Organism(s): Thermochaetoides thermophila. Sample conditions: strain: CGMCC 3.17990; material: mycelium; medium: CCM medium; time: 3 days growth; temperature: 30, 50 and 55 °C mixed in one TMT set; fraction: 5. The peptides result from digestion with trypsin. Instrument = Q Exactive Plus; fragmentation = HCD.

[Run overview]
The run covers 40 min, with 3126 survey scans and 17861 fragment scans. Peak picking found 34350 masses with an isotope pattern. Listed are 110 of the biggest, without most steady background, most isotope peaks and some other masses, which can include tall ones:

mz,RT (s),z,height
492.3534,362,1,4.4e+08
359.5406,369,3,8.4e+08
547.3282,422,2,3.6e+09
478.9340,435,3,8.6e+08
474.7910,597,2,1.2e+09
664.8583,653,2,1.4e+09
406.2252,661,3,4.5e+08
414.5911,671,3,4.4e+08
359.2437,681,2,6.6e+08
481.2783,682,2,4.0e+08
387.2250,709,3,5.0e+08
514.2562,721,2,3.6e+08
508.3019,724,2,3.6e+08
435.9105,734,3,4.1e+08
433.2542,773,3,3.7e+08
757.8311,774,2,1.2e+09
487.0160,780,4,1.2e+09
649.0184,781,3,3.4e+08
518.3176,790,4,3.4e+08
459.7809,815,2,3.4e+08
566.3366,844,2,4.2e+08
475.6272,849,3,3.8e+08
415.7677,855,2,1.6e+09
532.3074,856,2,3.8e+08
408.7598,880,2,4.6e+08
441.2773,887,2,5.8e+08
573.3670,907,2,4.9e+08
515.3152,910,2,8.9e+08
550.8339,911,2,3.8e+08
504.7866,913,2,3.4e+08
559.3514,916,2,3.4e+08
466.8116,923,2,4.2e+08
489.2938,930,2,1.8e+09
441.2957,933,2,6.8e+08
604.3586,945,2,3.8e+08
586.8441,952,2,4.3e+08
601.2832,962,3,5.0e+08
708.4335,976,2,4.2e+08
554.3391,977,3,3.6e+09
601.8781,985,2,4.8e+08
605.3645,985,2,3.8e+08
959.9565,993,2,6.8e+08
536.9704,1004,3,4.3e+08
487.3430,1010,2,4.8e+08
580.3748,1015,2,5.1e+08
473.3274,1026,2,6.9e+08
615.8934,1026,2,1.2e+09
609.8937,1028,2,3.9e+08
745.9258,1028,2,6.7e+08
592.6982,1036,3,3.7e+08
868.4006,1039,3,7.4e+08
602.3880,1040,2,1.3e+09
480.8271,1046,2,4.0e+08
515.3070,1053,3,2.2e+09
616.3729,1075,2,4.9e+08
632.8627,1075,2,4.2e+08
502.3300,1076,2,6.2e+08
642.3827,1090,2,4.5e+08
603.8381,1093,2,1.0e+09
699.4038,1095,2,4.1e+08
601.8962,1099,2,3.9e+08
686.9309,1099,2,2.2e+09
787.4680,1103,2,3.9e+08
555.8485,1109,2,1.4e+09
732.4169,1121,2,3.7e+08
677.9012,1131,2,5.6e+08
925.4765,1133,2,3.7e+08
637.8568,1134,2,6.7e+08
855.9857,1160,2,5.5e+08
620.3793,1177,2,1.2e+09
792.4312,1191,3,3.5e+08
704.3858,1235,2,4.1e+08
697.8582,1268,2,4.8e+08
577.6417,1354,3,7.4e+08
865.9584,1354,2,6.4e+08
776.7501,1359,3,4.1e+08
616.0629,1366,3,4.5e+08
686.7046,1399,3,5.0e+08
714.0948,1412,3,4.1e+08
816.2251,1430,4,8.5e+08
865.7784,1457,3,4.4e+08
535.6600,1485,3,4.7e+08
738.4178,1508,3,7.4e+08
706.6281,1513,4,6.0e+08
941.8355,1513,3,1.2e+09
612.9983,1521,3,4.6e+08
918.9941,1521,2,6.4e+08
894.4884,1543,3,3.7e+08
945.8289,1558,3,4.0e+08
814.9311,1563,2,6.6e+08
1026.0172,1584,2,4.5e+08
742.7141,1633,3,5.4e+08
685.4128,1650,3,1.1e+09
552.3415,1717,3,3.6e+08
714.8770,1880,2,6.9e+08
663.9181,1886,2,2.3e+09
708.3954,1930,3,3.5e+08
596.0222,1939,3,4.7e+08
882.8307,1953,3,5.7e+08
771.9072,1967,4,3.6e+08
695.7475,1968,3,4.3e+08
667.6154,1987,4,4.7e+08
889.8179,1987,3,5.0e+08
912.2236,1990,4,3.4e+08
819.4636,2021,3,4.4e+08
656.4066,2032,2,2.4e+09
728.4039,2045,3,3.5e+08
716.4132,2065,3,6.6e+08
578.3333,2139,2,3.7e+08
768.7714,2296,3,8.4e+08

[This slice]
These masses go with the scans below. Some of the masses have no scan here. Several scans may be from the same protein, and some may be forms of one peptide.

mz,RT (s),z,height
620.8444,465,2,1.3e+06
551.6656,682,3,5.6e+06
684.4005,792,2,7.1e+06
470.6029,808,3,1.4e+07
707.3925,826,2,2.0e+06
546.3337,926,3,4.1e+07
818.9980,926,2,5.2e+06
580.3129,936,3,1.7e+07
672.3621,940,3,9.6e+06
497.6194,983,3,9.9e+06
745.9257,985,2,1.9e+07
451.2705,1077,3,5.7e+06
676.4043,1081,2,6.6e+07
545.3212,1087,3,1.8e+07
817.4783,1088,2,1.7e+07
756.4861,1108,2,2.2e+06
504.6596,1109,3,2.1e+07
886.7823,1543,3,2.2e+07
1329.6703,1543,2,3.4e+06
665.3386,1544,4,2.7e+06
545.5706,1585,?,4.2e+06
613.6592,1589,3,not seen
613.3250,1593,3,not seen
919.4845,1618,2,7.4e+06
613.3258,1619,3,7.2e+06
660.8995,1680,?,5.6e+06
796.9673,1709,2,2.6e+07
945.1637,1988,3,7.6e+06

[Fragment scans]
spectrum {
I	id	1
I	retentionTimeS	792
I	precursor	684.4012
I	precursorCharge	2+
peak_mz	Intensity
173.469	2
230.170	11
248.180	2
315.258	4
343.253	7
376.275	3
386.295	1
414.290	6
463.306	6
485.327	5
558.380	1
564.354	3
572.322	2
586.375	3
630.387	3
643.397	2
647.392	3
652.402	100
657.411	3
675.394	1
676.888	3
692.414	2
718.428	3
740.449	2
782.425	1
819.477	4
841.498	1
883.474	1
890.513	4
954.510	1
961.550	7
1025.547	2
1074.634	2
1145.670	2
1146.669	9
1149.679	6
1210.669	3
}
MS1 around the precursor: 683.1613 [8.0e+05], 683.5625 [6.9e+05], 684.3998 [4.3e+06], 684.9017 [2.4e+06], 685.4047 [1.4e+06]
Call: (tmt)-LAATAM(ox)TSK(tmt)
Confidence: firm, 99%
Close rivals: none found
From: T-complex protein 1 subunit eta (CTHT_0018870, G0S2X8, Chaetomium thermophilum)
Assigned peaks:
cleaved tag 230.170
a1 315.258
b1 343.253
y1 376.275
a2 386.295
b2 414.290
y2 463.306
b3 485.327
a4 558.380
y3 564.354
b4 586.375
y4-64 647.392
p-64^2+ 652.402
b5 657.411
p-18^2+ 675.394
y5-64 718.428
b6-64 740.449
y5 782.425
y6-64 819.477
b7-64 841.498
y6 883.474
y7-64 890.513
y7 954.510
y8-64 961.550
y8 1025.547

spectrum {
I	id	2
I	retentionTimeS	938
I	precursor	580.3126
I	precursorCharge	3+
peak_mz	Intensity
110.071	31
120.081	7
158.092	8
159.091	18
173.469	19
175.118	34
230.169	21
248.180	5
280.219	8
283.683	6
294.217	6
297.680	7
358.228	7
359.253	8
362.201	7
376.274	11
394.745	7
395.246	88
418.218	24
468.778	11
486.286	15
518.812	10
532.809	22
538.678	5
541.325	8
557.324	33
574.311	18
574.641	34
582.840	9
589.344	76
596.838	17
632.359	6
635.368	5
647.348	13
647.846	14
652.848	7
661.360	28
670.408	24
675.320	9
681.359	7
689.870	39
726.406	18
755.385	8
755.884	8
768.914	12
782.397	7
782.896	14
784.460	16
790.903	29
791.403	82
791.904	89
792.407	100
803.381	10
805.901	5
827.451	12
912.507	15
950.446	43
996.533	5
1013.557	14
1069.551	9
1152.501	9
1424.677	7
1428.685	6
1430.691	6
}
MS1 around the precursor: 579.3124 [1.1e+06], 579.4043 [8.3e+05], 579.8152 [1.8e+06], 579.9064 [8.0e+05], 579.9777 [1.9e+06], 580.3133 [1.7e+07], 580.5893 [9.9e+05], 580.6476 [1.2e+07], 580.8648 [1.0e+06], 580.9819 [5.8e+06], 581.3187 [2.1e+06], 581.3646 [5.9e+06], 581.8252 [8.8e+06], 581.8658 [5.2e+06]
Call: (tmt)-K(tmt)SDFQQEGWR
Confidence: firm, 99%
Close rivals: none found
From: Presequence protease, mitochondrial (CTHT_0066280, G0SGG8, Chaetomium thermophilum)
Assigned peaks:
imm F 120.081
y1-17 158.092
imm W 159.091
y1 175.118
cleaved tag 230.169
b1^2+ 294.217
b3^2+ 395.246
y3 418.218
b4^2+ 468.778
b5^2+ 532.809
p-18^3+ 574.311
p-17^3+ 574.641
b6^2+ 596.838
b7-17^2+ 652.848
b7^2+ 661.360
y5 675.320
b8-17^2+ 681.359
b8^2+ 689.870
y6 803.381
y7 950.446
y9 1152.501

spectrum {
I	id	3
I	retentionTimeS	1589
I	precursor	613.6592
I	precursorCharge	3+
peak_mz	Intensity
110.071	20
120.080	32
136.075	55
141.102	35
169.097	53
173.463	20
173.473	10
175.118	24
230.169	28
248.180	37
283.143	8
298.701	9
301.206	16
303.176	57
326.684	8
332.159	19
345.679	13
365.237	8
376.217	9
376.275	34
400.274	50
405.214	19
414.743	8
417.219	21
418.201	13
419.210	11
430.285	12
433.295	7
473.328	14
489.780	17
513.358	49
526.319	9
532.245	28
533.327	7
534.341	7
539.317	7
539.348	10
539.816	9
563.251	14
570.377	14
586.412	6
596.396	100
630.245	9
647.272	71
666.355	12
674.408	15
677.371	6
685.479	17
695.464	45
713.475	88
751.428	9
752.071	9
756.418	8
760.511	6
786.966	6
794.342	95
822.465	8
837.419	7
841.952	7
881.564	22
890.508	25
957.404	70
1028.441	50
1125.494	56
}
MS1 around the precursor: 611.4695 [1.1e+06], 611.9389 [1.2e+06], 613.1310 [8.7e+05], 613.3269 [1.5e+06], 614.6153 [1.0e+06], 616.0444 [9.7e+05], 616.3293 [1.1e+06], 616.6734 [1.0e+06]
Call: (tmt)-AVITVPAYFN(deam)DNQR with an M+1 precursor
Confidence: fair, 70%
Close rivals: (tmt)-AVITVPAYFNDN(deam)QR with an M+1 precursor (speculative, 15%)
From: Ribosome-associated molecular chaperone SSB1 (SSB1, G0SCU5, Chaetomium thermophilum)
Assigned peaks for the first candidate:
imm F 120.080
imm Y 136.075
internal PA-28 141.102
internal PA 169.097
y1 175.118
cleaved tag 230.169
b1 301.206
y2 303.176
internal PAY 332.159
b2 400.274
y3 417.219
b3 513.358
y4 532.245
y9^2+ 563.251
b4-18 596.396
y5-17 630.245
y5 647.272
a5 685.479
b5-18 695.464
b5 713.475
y6 794.342
b7 881.564
y7 957.404
y8 1028.441
y9 1125.494

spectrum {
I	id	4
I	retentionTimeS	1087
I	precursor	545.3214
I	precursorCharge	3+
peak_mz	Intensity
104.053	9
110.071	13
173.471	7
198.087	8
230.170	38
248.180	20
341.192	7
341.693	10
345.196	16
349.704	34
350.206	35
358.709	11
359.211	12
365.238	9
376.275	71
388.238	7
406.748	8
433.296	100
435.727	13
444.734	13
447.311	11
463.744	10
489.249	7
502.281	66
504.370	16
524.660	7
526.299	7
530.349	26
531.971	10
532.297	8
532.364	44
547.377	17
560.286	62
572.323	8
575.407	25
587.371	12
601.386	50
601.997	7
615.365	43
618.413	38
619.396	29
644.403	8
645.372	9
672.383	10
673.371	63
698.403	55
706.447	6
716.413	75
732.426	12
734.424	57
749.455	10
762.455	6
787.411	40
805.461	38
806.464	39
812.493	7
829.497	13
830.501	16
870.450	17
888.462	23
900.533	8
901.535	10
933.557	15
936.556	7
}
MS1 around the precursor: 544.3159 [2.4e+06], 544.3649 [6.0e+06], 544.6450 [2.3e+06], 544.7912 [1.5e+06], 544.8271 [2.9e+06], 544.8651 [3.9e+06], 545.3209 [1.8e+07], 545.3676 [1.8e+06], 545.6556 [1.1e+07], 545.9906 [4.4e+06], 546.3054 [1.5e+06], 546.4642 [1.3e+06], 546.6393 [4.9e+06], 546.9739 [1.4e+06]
Call: (tmt)-SANITIAN(deam)SVGK(tmt)
Confidence: firm, 99%
Close rivals: none found
From: Ribosome-associated molecular chaperone SSB1 (SSB1, G0SCU5, Chaetomium thermophilum)
Assigned peaks:
cleaved tag 230.170
y5-18^2+ 358.709
y1 376.275
b2 388.238
y2 433.296
b3 502.281
y3 532.364
a4 587.371
y4-18 601.386
b4 615.365
y4 619.396
b5-18 698.403
b5 716.413
y5 734.424
y6 805.461
y6 iso1 806.464
b6 829.497
b7 900.533

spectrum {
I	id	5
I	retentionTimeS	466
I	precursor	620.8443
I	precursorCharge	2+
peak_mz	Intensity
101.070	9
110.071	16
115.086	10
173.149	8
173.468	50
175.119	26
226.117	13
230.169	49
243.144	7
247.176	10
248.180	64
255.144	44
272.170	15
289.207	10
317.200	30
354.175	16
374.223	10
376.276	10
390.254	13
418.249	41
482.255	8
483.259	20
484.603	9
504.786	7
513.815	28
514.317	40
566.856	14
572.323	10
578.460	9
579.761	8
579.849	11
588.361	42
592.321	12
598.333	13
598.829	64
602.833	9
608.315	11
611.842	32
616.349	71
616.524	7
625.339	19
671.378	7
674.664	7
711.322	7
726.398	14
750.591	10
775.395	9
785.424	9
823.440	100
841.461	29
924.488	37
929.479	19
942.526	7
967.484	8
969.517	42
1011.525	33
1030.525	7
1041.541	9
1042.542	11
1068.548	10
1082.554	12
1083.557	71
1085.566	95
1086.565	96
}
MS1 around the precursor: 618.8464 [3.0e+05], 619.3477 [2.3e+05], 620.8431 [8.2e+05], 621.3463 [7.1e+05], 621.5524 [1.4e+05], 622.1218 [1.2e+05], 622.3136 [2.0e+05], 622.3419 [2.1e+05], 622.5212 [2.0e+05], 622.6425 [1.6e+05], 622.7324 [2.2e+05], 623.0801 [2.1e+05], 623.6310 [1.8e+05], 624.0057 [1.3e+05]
Call: (tmt)-STPTPQQPR
Confidence: firm, 99%
Close rivals: none found
From: 3',5'-cyclic-nucleotide phosphodiesterase-like protein (CTHT_0022220, G0S417, Chaetomium thermophilum)
Assigned peaks:
imm Q 101.070
y1 175.119
cleaved tag 230.169
y2-17 255.144
y2 272.170
a1 289.207
b1 317.200
internal PQQ 354.175
a2 390.254
b2 418.249
b4-18 598.333
y5-17 608.315
p-18^2+ 611.842
b4 616.349
y5 625.339
y7 823.440
b6 841.461
y8 924.488
b7 969.517

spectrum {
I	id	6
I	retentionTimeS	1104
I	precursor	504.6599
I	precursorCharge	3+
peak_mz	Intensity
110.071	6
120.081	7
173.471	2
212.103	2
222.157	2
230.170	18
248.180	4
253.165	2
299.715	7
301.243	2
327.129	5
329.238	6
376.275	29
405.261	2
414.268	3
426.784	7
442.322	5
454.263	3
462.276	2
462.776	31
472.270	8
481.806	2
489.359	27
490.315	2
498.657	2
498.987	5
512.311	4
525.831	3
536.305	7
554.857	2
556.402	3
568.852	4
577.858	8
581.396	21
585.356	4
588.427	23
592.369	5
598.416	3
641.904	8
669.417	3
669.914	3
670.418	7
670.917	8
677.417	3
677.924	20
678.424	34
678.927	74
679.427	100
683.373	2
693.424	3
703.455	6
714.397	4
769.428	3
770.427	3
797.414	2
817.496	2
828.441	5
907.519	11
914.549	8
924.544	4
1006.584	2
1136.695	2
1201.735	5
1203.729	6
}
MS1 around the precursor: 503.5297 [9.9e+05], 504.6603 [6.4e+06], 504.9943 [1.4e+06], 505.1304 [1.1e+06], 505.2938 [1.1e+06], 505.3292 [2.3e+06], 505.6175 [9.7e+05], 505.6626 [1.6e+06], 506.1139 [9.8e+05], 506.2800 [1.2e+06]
Call: (tmt)-VLRPNDVLK(tmt)
Confidence: firm, 99%
Close rivals: none found
From: Uncharacterized protein (CTHT_0026990, G0S6V3, Chaetomium thermophilum)
Assigned peaks:
cleaved tag 230.170
b3^2+ 299.715
a1 301.243
internal PND 327.129
b1 329.238
y1 376.275
b5^2+ 405.261
b2 442.322
b6-17^2+ 454.263
b6^2+ 462.776
y2 489.359
p-18^3+ 498.657
p-17^3+ 498.987
b7^2+ 512.311
b8^2+ 568.852
b3-17 581.396
y3 588.427
y8^2+ 592.369
b3 598.416
y4 703.455
y5 817.496
b6-17 907.519
y6 914.549
b6 924.544
b7-17 1006.584
b8 1136.695

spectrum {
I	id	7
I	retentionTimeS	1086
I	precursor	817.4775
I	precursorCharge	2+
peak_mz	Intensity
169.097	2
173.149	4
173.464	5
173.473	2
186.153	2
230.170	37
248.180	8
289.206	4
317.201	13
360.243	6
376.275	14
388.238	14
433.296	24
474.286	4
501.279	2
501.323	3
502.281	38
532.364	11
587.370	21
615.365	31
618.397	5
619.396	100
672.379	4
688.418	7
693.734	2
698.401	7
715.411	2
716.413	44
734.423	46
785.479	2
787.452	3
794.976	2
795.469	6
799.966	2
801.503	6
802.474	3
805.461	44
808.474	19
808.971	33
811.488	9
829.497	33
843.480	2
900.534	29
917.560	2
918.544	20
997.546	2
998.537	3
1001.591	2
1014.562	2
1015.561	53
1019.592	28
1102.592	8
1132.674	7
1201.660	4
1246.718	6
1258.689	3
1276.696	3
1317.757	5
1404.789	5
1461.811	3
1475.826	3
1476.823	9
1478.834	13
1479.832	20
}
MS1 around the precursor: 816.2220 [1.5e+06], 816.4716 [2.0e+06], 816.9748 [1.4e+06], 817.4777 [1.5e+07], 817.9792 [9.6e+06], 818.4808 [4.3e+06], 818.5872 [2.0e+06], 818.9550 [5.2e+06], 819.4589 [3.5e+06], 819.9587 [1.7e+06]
Same neutral mass as scan 4, in a different charge state and at about the same time. The peaks in common include scan 4's b6, b7, y1, y2, y3, y4, y5 and y6.
Call: (tmt)-SANITIAN(deam)SVGK(tmt)
Confidence: firm, 99%
Close rivals: none found
From: Ribosome-associated molecular chaperone SSB1 (SSB1, G0SCU5, Chaetomium thermophilum)
Assigned peaks:
cleaved tag 230.170
a1 289.206
b1 317.201
a2 360.243
y1 376.275
b2 388.238
y2 433.296
a3 474.286
b3 502.281
y3 532.364
a4 587.370
b4 615.365
y4 619.396
a5 688.418
b5-18 698.401
b5 716.413
y5 734.423
y6-18 787.452
a6 801.503
y6 805.461
p-18^2+ 808.474
p-17^2+ 808.971
b6-18 811.488
b6 829.497
b7 900.534
y7 918.544
b8-18 997.546
b8-17 998.537
b8 1015.561
y8 1019.592
b9 1102.592
y9 1132.674
b10 1201.660
y10 1246.718
b11 1258.689
y11 1317.757

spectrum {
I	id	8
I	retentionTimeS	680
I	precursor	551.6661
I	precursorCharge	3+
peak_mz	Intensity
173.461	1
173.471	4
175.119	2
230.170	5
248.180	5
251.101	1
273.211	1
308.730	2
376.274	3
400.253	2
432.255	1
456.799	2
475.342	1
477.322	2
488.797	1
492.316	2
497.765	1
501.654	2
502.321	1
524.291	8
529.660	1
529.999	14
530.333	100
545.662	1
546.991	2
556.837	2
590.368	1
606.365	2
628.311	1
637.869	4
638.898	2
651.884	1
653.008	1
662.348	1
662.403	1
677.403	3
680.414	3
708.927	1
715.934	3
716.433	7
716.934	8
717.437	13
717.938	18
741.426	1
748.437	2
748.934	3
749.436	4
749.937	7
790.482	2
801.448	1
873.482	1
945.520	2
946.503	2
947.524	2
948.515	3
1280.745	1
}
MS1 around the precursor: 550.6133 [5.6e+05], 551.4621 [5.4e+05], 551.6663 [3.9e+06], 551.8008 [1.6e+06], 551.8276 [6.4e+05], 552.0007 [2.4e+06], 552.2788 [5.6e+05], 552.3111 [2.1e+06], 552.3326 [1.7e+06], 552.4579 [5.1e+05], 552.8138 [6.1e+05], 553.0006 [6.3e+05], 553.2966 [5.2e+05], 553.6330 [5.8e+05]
Call: (tmt)-M(ox)K(tmt)EIAETK(tmt)
Confidence: good, 90%
Close rivals: none found
From: Ribosome-associated molecular chaperone SSB1 (SSB1, G0SCU5, Chaetomium thermophilum)
Assigned peaks:
cleaved tag 230.170
y1 376.274
b3^2+ 432.255
y2 477.322
b4^2+ 488.797
p-64^3+ 530.333
p-18^3+ 545.662
y3 606.365
y7^2+ 638.898
y4 677.403
b2-17 717.437
y5 790.482

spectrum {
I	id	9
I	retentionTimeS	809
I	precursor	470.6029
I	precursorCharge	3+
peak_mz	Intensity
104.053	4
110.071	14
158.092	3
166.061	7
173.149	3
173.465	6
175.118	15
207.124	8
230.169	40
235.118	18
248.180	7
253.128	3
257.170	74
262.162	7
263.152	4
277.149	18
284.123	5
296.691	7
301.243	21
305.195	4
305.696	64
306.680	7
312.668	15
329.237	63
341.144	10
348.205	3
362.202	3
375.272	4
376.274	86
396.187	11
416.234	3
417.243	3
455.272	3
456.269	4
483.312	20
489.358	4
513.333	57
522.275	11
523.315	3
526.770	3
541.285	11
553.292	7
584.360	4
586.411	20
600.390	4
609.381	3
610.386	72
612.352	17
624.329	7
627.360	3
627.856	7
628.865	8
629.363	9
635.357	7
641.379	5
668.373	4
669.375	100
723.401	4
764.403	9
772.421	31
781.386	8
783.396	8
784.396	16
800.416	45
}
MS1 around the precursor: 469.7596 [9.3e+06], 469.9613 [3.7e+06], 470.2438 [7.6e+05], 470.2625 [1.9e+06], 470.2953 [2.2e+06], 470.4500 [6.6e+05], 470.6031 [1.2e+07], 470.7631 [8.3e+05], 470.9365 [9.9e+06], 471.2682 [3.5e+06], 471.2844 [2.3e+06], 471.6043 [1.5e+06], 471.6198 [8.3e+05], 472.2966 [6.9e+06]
Call: (tmt)-VPGEGMPHK(tmt)
Confidence: firm, 99%
Close rivals: none found
From: Uncharacterized protein (CTHT_0026990, G0S6V3, Chaetomium thermophilum)
Assigned peaks:
imm M 104.053
imm H 110.071
internal PH-28 207.124
cleaved tag 230.169
internal PH 235.118
y2^2+ 257.170
internal PGE 284.123
a1 301.243
y3^2+ 305.696
b1 329.237
internal PGEG 341.144
y1 376.274
b3 483.312
y2 513.333
y8^2+ 541.285
a4 584.360
y3 610.386
b4 612.352
a5 641.379
b5 669.375
a6 772.421
b6 800.416
Probably co-isolated: (tmt)-GEHAVVPIK(tmt) [z=3] - b2 416.234, y2 489.358, b3 553.292, y3 586.411, b4 624.329, b5 723.401

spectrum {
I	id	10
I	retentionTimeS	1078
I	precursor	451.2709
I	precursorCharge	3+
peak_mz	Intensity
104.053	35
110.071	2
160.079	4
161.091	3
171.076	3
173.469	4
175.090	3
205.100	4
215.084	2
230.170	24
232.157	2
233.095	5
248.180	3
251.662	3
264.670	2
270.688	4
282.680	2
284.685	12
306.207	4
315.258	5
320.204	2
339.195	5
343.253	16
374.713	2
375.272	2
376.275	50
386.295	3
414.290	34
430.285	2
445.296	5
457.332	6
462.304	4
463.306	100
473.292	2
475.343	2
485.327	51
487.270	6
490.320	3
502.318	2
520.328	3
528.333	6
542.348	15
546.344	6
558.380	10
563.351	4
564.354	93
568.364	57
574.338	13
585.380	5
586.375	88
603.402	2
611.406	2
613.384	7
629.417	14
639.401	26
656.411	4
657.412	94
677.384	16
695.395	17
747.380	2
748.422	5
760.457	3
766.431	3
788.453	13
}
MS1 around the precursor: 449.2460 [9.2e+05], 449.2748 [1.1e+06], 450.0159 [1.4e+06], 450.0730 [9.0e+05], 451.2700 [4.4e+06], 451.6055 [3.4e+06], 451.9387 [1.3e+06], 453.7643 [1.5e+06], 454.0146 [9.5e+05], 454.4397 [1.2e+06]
Against scan 1, the neutral mass is about 16.00 Da lighter. The peaks in common include scan 1's b1, b2, b3, b4, b5, y1, y2 and y3. Shifted by that mass: that scan's y5 to 766.431.
Call: (tmt)-LAATAMTSK(tmt)
Confidence: firm, 99%
Close rivals: none found
From: T-complex protein 1 subunit eta (CTHT_0018870, G0S2X8, Chaetomium thermophilum)
Assigned peaks:
imm M 104.053
internal MT-28 205.100
internal MT-18 215.084
cleaved tag 230.170
y2^2+ 232.157
internal MT 233.095
y3^2+ 282.680
a1 315.258
y4-18^2+ 339.195
b1 343.253
y5-18^2+ 374.713
y1 376.275
a2 386.295
b2 414.290
y2-18 445.296
a3 457.332
y2 463.306
b3 485.327
y3-18 546.344
a4 558.380
y3 564.354
b4-18 568.364
b4 586.375
a5 629.417
b5-18 639.401
b5 657.412
y4-18 677.384
y4 695.395
y5-18 748.422
a6 760.457
y5 766.431
b6 788.453

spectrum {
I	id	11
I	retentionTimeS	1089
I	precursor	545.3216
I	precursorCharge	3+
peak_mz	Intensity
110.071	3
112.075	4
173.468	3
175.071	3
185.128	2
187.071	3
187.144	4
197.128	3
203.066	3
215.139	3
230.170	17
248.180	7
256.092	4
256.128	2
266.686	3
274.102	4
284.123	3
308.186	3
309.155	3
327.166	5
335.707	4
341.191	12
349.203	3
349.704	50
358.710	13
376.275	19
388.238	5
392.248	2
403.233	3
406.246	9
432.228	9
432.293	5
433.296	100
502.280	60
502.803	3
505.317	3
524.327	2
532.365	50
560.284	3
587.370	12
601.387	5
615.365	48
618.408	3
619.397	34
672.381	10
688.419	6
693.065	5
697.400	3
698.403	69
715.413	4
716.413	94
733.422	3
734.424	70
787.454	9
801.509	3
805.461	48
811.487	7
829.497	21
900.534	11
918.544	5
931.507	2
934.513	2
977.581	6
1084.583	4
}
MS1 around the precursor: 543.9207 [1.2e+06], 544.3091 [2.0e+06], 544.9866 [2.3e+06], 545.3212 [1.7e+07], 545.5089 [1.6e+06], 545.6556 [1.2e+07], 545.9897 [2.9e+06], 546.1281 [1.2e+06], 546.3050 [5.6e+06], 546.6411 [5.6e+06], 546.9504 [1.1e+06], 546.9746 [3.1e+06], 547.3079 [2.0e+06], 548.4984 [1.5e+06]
Same precursor as scan 4 and at about the same time. Shared peaks include that scan's b6, b7, y1, y2, y3, y4, y5 and y6.
Call: (tmt)-SANITIAN(deam)SVGK(tmt)
Confidence: firm, 99%
Close rivals: none found
From: Ribosome-associated molecular chaperone SSB1 (SSB1, G0SCU5, Chaetomium thermophilum)
Assigned peaks:
internal N(deam)S-28 175.071
internal IA 185.128
internal AN(deam) 187.071
internal IT-28 187.144
internal IT-18 197.128
internal N(deam)S 203.066
internal IT 215.139
cleaved tag 230.170
internal AN(deam)S-18 256.092
y3^2+ 266.686
internal AN(deam)S 274.102
y5-18^2+ 358.710
y1 376.275
b2 388.238
y6^2+ 403.233
y2 433.296
b3 502.280
y3 532.365
a4 587.370
y4-18 601.387
b4 615.365
y4 619.397
a5 688.419
b5-18 698.403
b5 716.413
y5 734.424
y6-18 787.454
y6 805.461
b6-18 811.487
b6 829.497
b7 900.534
y7 918.544
b9-18 1084.583

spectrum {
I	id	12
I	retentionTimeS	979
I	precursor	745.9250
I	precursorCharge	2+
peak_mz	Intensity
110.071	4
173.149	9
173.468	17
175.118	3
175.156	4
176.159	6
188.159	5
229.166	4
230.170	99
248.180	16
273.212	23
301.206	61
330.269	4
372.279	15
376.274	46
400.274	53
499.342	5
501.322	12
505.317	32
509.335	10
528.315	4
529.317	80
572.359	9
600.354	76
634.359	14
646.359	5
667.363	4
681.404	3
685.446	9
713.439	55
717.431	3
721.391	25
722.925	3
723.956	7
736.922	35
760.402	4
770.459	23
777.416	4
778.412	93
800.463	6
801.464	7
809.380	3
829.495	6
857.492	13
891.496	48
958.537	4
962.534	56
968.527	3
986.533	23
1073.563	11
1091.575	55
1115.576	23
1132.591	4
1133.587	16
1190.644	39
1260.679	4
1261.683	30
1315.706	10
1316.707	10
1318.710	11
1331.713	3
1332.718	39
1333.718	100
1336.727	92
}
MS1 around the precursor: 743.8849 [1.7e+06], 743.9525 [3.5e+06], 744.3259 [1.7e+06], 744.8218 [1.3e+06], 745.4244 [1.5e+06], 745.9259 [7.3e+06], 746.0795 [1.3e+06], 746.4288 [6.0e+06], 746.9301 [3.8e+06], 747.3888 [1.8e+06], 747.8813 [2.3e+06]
Call: (tmt)-AVEALGSEEK(tmt)
Confidence: firm, 99%
Close rivals: none found
From: Presequence protease, mitochondrial (CTHT_0066280, G0SGG8, Chaetomium thermophilum)
Assigned peaks:
cleaved tag 230.170
a1 273.212
b1 301.206
a2 372.279
y1 376.274
b2 400.274
a3 501.322
y2 505.317
b3 529.317
a4 572.359
b4 600.354
y3 634.359
a5 685.446
b5 713.439
y4 721.391
p-18^2+ 736.922
y5-18 760.402
b6 770.459
y5 778.412
a7 829.495
b7 857.492
y6 891.496
a8 958.537
y7 962.534
b8-18 968.527
b8 986.533
y8-18 1073.563
y8 1091.575
b9 1115.576
y9 1190.644

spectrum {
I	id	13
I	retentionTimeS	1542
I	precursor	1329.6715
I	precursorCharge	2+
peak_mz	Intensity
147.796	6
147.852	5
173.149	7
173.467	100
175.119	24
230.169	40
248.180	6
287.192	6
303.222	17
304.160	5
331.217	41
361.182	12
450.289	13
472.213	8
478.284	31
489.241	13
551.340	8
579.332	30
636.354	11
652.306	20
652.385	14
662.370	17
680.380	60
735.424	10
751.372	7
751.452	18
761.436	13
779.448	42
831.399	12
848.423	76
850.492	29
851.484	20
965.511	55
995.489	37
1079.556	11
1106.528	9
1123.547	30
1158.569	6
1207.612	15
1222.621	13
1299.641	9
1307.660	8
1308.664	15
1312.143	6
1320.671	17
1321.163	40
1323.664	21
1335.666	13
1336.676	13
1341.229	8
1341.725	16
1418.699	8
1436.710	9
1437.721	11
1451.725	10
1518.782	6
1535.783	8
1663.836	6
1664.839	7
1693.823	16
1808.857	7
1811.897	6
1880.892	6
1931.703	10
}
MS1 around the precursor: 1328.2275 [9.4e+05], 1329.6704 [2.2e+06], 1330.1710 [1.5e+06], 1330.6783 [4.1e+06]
Call: (tmt)-TFTTVADNQQTVQFPVYQGER
Confidence: firm, 99%
Close rivals: none found
From: Ribosome-associated molecular chaperone SSB1 (SSB1, G0SCU5, Chaetomium thermophilum)
Assigned peaks:
y1 175.119
cleaved tag 230.169
a1 303.222
y2 304.160
b1 331.217
y3 361.182
a2 450.289
y4-17 472.213
b2 478.284
y4 489.241
a3 551.340
b3 579.332
y5 652.306
a4 652.385
b4-18 662.370
b4 680.380
y6 751.372
a5 751.452
b5-18 761.436
b5 779.448
y7-17 831.399
y7 848.423
b6 850.492
b7 965.511
y8 995.489
b8 1079.556
y9-17 1106.528
y9 1123.547
b9 1207.612
y10 1222.621
p-18^2+ 1320.671
p-17^2+ 1321.163
y11 1323.664
b10 1335.666
b10 iso1 1336.676
b11-18 1418.699
b11 1436.710
b11 iso1 1437.721
y12 1451.725
b12 1535.783
b13 1663.836
b13 iso1 1664.839
y14 1693.823
y15 1808.857

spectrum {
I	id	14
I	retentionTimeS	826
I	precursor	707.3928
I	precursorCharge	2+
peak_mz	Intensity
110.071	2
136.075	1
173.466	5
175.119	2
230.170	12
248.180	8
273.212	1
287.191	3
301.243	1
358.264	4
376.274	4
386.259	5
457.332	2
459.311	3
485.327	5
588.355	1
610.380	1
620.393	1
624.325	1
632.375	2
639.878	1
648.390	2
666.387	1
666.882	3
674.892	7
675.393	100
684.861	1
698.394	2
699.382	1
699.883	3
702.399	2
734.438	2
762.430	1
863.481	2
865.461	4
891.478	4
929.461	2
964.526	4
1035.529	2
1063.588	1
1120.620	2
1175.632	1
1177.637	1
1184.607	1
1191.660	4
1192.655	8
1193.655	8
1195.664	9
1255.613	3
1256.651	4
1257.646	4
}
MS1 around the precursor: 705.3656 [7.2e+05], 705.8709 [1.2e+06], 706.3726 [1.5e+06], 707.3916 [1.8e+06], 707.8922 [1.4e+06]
Call: (tmt)-GVVYNEM(ox)K(tmt)
Confidence: good, 90%
Close rivals: none found
From: Presequence protease, mitochondrial (CTHT_0066280, G0SGG8, Chaetomium thermophilum)
Assigned peaks:
imm Y 136.075
cleaved tag 230.170
b1 287.191
a2 358.264
y1 376.274
b2 386.259
a3 457.332
y2-64 459.311
b3 485.327
y3-64 588.355
a4 620.393
b4 648.390
p-64^2+ 675.393
y4-64 702.399
a5 734.438
b5 762.430
a6 863.481
y5-64 865.461
b6 891.478
y5 929.461
y6-64 964.526

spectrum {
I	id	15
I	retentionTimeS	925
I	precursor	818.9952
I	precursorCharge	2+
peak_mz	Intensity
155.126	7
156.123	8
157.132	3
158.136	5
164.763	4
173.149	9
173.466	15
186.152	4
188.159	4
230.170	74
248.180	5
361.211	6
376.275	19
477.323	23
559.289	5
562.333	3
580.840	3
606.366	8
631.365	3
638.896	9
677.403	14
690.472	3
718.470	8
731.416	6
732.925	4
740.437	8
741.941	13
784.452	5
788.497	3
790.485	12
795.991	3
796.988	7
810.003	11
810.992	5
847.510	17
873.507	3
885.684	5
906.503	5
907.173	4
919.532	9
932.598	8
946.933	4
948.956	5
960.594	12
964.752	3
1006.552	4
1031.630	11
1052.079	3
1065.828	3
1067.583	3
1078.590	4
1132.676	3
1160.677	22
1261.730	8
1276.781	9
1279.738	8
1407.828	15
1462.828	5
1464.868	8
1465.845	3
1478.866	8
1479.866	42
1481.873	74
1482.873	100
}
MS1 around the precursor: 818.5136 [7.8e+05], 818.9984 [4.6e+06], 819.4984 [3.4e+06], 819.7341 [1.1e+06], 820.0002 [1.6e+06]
Compared with scan 8, this peptide measures about 16.00 Da lighter. Recurring here: scan 8's y1, y2, y3, y4, y5 and y7^2+.
Call: (tmt)-MK(tmt)EIAETK(tmt)
Confidence: firm, 99%
Close rivals: none found
From: Ribosome-associated molecular chaperone SSB1 (SSB1, G0SCU5, Chaetomium thermophilum)
Assigned peaks:
cleaved tag 230.170
b1 361.211
y1 376.275
y2 477.323
b6^2+ 580.840
y3 606.366
b7^2+ 631.365
y7^2+ 638.896
y4 677.403
a2 690.472
b2 718.470
y5 790.485
b3 847.510
y6 919.532
a4 932.598
b4 960.594
b5 1031.630
a6 1132.676
b6 1160.677
b7 1261.730
y7 1276.781

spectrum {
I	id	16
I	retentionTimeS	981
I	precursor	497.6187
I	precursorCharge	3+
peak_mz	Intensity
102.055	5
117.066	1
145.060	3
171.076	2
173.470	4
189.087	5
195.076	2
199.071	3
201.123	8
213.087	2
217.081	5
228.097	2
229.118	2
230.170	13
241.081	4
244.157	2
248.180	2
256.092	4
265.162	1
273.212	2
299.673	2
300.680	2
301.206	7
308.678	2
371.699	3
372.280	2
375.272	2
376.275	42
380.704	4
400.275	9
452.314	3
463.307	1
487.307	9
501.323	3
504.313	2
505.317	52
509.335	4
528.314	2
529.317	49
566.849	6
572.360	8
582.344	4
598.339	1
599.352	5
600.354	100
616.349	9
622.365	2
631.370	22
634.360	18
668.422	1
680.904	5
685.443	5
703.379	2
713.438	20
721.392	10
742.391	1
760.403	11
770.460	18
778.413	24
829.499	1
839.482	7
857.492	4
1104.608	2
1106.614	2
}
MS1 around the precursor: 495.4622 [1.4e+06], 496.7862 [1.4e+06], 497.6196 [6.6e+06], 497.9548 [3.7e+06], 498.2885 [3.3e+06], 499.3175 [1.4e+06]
The same neutral mass as scan 12, in a different charge state and at about the same time. Shared peaks include scan 12's b5, b6, b7, y1, y2, y3, y4 and y5.
Call: (tmt)-AVEALGSEEK(tmt)
Confidence: firm, 99%
Close rivals: none found
From: Presequence protease, mitochondrial (CTHT_0066280, G0SGG8, Chaetomium thermophilum)
Assigned peaks:
imm E 102.055
internal GS-28 117.066
internal GS 145.060
internal SE-28 189.087
internal SE-18 199.071
internal VE-28 201.123
internal SE 217.081
internal VE 229.118
cleaved tag 230.170
y2-18^2+ 244.157
a1 273.212
b1 301.206
y3-18^2+ 308.678
a2 372.280
y1 376.275
y5-18^2+ 380.704
b2 400.275
y2-18 487.307
a3 501.323
y2 505.317
b3 529.317
a4 572.360
b4-18 582.344
b4 600.354
y3-18 616.349
y3 634.360
a5 685.443
y4-18 703.379
b5 713.438
y4 721.392
y5-18 760.403
b6 770.460
y5 778.413
a7 829.499
b7-18 839.482
b7 857.492

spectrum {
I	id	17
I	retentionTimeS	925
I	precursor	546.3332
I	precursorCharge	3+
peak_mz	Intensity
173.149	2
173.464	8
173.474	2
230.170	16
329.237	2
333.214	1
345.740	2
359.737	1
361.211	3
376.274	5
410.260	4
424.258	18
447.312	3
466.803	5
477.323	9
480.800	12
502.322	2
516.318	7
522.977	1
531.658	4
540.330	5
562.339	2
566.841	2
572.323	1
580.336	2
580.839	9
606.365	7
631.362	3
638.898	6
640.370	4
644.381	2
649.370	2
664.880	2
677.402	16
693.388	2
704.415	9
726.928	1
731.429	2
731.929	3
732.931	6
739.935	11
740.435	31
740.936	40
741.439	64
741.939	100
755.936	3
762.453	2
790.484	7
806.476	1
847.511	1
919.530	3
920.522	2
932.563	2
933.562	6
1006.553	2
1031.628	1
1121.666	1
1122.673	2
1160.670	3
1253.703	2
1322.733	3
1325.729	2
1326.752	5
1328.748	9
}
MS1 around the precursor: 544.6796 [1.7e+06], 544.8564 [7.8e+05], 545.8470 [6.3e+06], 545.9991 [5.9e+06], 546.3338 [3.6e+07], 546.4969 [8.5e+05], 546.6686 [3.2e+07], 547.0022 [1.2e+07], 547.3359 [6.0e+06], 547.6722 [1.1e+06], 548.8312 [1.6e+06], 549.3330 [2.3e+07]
Same neutral mass as scan 15, at another charge and at about the same time. Shared peaks include scan 15's b7^2+, y1, y2, y3, y4, y5, y6 and y7^2+.
Call: (tmt)-MK(tmt)EIAETK(tmt)
Confidence: firm, 99%
Close rivals: none found
From: Ribosome-associated molecular chaperone SSB1 (SSB1, G0SCU5, Chaetomium thermophilum)
Assigned peaks:
cleaved tag 230.170
a1 333.214
b2^2+ 359.737
b1 361.211
y1 376.274
b3^2+ 424.258
y2 477.323
b4^2+ 480.800
b5^2+ 516.318
p-18^3+ 540.330
b6-17^2+ 572.323
b6^2+ 580.839
y3 606.365
b7^2+ 631.362
y7^2+ 638.898
y4 677.402
y5 790.484
b3 847.511
y6 919.530
b5 1031.628
b6 1160.670

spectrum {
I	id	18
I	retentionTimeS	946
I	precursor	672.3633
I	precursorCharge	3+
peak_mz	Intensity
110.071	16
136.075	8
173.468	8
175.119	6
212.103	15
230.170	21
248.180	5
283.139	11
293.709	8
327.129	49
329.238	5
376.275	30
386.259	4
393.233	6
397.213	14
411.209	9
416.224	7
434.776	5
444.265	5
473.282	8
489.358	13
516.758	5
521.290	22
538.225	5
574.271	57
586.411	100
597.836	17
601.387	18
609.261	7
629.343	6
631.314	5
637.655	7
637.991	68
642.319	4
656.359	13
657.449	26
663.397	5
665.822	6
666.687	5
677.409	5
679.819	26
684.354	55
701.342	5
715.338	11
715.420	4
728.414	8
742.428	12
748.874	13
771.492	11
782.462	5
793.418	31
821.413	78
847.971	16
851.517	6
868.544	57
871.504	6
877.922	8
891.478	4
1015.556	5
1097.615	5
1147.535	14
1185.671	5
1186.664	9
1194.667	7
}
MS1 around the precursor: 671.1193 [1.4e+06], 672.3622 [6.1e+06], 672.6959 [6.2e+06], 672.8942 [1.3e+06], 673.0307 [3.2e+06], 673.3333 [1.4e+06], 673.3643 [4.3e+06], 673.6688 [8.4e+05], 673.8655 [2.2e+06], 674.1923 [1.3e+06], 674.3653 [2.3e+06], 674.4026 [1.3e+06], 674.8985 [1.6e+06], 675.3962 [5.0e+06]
Call: (tmt)-YQYHPGGDPNAPLK(tmt)
Confidence: firm, 99%
Close rivals: none found
From: Uncharacterized protein (CTHT_0012320, G0S147, Chaetomium thermophilum)
Assigned peaks:
imm H 110.071
imm Y 136.075
internal PN 212.103
cleaved tag 230.170
internal PNA 283.139
y3^2+ 293.709
internal DPN 327.129
y1 376.275
b1 393.233
b4^2+ 411.209
y6^2+ 434.776
y2 489.358
b7^2+ 516.758
b2 521.290
internal PGGDPN 538.225
b8^2+ 574.271
y3 586.411
y10^2+ 597.836
a3 656.359
y4 657.449
p-17^3+ 666.687
b10^2+ 679.819
b3 684.354
b11^2+ 715.338
y5 771.492
a4 793.418
b4 821.413
y6-17 851.517
y6 868.544
y9 1097.615
b8 1147.535
y10 1194.667

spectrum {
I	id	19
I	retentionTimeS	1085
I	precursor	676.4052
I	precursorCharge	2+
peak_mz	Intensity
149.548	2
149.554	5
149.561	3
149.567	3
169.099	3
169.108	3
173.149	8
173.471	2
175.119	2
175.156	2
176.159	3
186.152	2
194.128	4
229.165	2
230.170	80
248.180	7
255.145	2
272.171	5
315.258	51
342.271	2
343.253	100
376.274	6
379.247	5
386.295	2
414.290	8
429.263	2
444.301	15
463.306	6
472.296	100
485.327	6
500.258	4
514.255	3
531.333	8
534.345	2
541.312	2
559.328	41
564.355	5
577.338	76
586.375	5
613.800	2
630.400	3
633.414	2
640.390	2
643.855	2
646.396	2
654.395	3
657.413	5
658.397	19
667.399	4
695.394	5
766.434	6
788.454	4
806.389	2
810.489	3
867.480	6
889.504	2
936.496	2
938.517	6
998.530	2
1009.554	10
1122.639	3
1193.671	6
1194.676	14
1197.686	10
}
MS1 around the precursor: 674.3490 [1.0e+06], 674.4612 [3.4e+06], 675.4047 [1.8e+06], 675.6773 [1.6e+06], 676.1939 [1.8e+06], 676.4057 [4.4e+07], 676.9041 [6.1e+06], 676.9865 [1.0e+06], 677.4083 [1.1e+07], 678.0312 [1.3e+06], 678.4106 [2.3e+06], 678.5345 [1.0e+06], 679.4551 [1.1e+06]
Same neutral mass as scan 10, at another charge and at about the same time. Recurring here: that scan's b4, b5, b6, y1, y2, y3, y4 and y5.
Call: (tmt)-LAATAMTSK(tmt)
Confidence: firm, 99%
Close rivals: none found
From: T-complex protein 1 subunit eta (CTHT_0018870, G0S2X8, Chaetomium thermophilum)
Assigned peaks:
cleaved tag 230.170
a1 315.258
b1 343.253
y1 376.274
a2 386.295
b2 414.290
y2 463.306
b3 485.327
y3 564.355
b4 586.375
b5 657.413
p-18^2+ 667.399
y4 695.394
y5 766.434
b6 788.454
y6 867.480
b7 889.504
y7 938.517
y8 1009.554

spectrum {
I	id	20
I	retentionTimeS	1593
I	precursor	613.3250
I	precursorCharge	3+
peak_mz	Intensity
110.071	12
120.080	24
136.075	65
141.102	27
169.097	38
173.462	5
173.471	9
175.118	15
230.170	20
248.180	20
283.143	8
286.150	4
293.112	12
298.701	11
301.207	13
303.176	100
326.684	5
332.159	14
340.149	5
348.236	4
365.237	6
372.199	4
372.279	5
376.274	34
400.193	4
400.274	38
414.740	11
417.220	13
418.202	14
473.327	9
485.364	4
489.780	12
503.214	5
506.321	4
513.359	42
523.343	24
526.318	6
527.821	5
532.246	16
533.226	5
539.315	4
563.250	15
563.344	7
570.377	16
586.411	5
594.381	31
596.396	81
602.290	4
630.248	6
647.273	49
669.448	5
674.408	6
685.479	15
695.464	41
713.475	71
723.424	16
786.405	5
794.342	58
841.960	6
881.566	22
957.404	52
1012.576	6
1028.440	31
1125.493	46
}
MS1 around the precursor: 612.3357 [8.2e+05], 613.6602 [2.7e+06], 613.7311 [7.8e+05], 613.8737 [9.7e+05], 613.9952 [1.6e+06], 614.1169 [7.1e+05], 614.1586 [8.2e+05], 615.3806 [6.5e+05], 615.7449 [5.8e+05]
Call: (tmt)-AVITVPAYFN(deam)DNQR
Confidence: fair, 70%
Close rivals: (tmt)-AVITVPAYFNDN(deam)QR (speculative, 30%)
Too few site-determining ions to place the modification firmly.
From: Ribosome-associated molecular chaperone SSB1 (SSB1, G0SCU5, Chaetomium thermophilum)
Assigned peaks for the first candidate:
imm F 120.080
imm Y 136.075
internal PA-28 141.102
internal PA 169.097
y1 175.118
cleaved tag 230.170
y2-17 286.150
b1 301.207
y2 303.176
internal PAY 332.159
a2 372.279
y3-17 400.193
b2 400.274
y3 417.220
a3 485.364
b3 513.359
y4 532.246
y9^2+ 563.250
b4-18 596.396
y5-17 630.248
y5 647.273
a5 685.479
b5-18 695.464
b5 713.475
y6 794.342
b7 881.566
y7 957.404
y8 1028.440
y9 1125.493

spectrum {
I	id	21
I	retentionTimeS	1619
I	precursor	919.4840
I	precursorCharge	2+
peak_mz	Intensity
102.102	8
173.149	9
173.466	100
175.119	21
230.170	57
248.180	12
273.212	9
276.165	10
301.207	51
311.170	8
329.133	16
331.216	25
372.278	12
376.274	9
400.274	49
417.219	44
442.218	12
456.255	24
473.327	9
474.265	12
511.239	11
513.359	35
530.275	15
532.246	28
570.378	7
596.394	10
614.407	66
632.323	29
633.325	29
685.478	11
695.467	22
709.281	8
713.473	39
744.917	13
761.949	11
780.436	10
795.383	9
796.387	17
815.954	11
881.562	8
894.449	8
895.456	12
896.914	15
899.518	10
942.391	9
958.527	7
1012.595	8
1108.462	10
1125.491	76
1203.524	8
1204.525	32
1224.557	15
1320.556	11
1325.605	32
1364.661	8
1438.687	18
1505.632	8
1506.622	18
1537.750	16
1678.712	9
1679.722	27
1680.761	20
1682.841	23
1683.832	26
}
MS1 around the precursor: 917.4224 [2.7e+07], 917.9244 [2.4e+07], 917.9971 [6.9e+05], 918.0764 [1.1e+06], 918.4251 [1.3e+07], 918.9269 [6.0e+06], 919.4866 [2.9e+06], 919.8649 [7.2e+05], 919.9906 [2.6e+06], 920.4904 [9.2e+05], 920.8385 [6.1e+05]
Call: (tmt)-AVITVPAYFN(deam)DNQR
Confidence: good, 95%
Close rivals: none found
From: Ribosome-associated molecular chaperone SSB1 (SSB1, G0SCU5, Chaetomium thermophilum)
Assigned peaks:
y1 175.119
cleaved tag 230.170
a1 273.212
b1 301.207
a2 372.278
b2 400.274
y3 417.219
b3 513.359
y4 532.246
b4-18 596.394
b4 614.407
a5 685.478
b5-18 695.467
internal PAYFN(deam)D 709.281
b5 713.473
b7 881.562
y9-17 1108.462
y9 1125.491
y10 1224.557
y11 1325.605
y12 1438.687
y13 1537.750

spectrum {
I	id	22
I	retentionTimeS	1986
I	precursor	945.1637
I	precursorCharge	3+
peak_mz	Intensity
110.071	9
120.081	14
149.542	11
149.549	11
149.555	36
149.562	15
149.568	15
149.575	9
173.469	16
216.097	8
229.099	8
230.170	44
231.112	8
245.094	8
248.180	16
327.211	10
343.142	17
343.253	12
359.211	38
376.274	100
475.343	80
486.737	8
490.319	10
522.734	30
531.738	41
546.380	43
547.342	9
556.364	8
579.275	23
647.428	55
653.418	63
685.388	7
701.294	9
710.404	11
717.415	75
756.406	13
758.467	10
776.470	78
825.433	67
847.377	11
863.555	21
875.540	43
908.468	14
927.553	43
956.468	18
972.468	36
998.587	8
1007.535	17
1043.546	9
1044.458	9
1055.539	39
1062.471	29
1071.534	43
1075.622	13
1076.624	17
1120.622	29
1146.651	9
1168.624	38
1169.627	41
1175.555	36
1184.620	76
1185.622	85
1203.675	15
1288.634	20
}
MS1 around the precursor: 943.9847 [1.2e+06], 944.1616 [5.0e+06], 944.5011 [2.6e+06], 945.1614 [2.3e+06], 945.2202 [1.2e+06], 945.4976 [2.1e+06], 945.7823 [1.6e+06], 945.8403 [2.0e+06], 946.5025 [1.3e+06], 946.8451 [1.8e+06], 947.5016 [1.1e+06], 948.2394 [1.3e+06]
Call: (tmt)-VNC(cam)EDNTLLGEFTLAPIPPM(ox)K(tmt)
Confidence: good, 90%
Close rivals: none found
From: Ribosome-associated molecular chaperone SSB1 (SSB1, G0SCU5, Chaetomium thermophilum)
Assigned peaks:
imm F 120.081
cleaved tag 230.170
y4-64^2+ 327.211
y4^2+ 359.211
y1 376.274
y3-64 556.364
y4-64 653.418
y4 717.415
b5 847.377
y6-64 863.555
y6 927.553
y7 998.587
b7-18 1044.458
b7 1062.471
b8 1175.555
b9 1288.634
Probably co-isolated: (tmt)-LFGYDM(ox)VLPMNTGAEAVETAVK(tmt) [z=3] - y2 475.343, b2 490.319, y3 546.380, b3 547.342, y4 647.428, b4 710.404, y5 776.470, b5 825.433, y6 875.540, b6 972.468, b7 1071.534, y8 1075.622, y9 1146.651, b8 1184.620, y10 1203.675

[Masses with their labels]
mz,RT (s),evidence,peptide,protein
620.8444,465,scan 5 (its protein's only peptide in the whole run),(tmt)-STPTPQQPR,"3',5'-cyclic-nucleotide phosphodiesterase-like protein (G0S417) (rests on one peptide)"
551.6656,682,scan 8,(tmt)-M(ox)K(tmt)EIAETK(tmt),SSB1
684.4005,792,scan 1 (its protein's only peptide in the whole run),(tmt)-LAATAM(ox)TSK(tmt),T-complex protein 1 subunit eta (G0S2X8) (rests on one peptide)
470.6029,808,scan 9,(tmt)-VPGEGMPHK(tmt),Uncharacterized protein (G0S6V3)
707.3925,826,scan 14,(tmt)-GVVYNEM(ox)K(tmt),"Presequence protease, mitochondrial (G0SGG8)"
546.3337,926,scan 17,(tmt)-MK(tmt)EIAETK(tmt),SSB1
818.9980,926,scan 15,(tmt)-MK(tmt)EIAETK(tmt),SSB1
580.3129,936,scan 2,(tmt)-K(tmt)SDFQQEGWR,"Presequence protease, mitochondrial (G0SGG8)"
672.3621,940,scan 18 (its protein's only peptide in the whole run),(tmt)-YQYHPGGDPNAPLK(tmt),Uncharacterized protein (G0S147) (rests on one peptide)
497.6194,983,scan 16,(tmt)-AVEALGSEEK(tmt),"Presequence protease, mitochondrial (G0SGG8)"
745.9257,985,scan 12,(tmt)-AVEALGSEEK(tmt),"Presequence protease, mitochondrial (G0SGG8)"
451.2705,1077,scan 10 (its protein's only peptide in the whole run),(tmt)-LAATAMTSK(tmt),T-complex protein 1 subunit eta (G0S2X8) (rests on one peptide)
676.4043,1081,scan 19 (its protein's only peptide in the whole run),(tmt)-LAATAMTSK(tmt),T-complex protein 1 subunit eta (G0S2X8) (rests on one peptide)
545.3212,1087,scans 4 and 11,(tmt)-SANITIAN(deam)SVGK(tmt),SSB1
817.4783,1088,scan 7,(tmt)-SANITIAN(deam)SVGK(tmt),SSB1
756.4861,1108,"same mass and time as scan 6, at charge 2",(tmt)-VLRPNDVLK(tmt),Uncharacterized protein (G0S6V3)
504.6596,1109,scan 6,(tmt)-VLRPNDVLK(tmt),Uncharacterized protein (G0S6V3)
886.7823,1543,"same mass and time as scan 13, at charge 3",(tmt)-TFTTVADNQQTVQFPVYQGER,SSB1
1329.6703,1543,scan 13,(tmt)-TFTTVADNQQTVQFPVYQGER,SSB1
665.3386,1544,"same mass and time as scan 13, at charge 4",(tmt)-TFTTVADNQQTVQFPVYQGER,SSB1
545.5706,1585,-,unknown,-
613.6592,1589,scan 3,(tmt)-AVITVPAYFN(deam)DNQR with an M+1 precursor (uncertain),SSB1
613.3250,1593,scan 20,(tmt)-AVITVPAYFN(deam)DNQR (site uncertain),SSB1
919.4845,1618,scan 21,(tmt)-AVITVPAYFN(deam)DNQR,SSB1
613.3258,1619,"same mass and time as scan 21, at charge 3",(tmt)-AVITVPAYFN(deam)DNQR,SSB1
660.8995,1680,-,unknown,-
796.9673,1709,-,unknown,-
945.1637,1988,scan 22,(tmt)-VNC(cam)EDNTLLGEFTLAPIPPM(ox)K(tmt),SSB1

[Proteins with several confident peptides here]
- Scans 2, 12, 14 and 16: 3 peptides of Presequence protease, mitochondrial (CTHT_0066280, G0SGG8, Chaetomium thermophilum). These scans cover residues 154-163, 189-196 and 512-521 of its 1011 residues.
- Scans 3, 4, 7, 8, 11, 13, 15, 17, 20, 21 and 22: 5 peptides of Ribosome-associated molecular chaperone SSB1 (SSB1, G0SCU5, Chaetomium thermophilum). These scans cover residues 130-137, 145-158, 432-473 and 503-514 of its 614 residues.
- Scans 6 and 9: 2 peptides of Uncharacterized protein (CTHT_0026990, G0S6V3, Chaetomium thermophilum). These scans cover residues 313-330 of its 422 residues.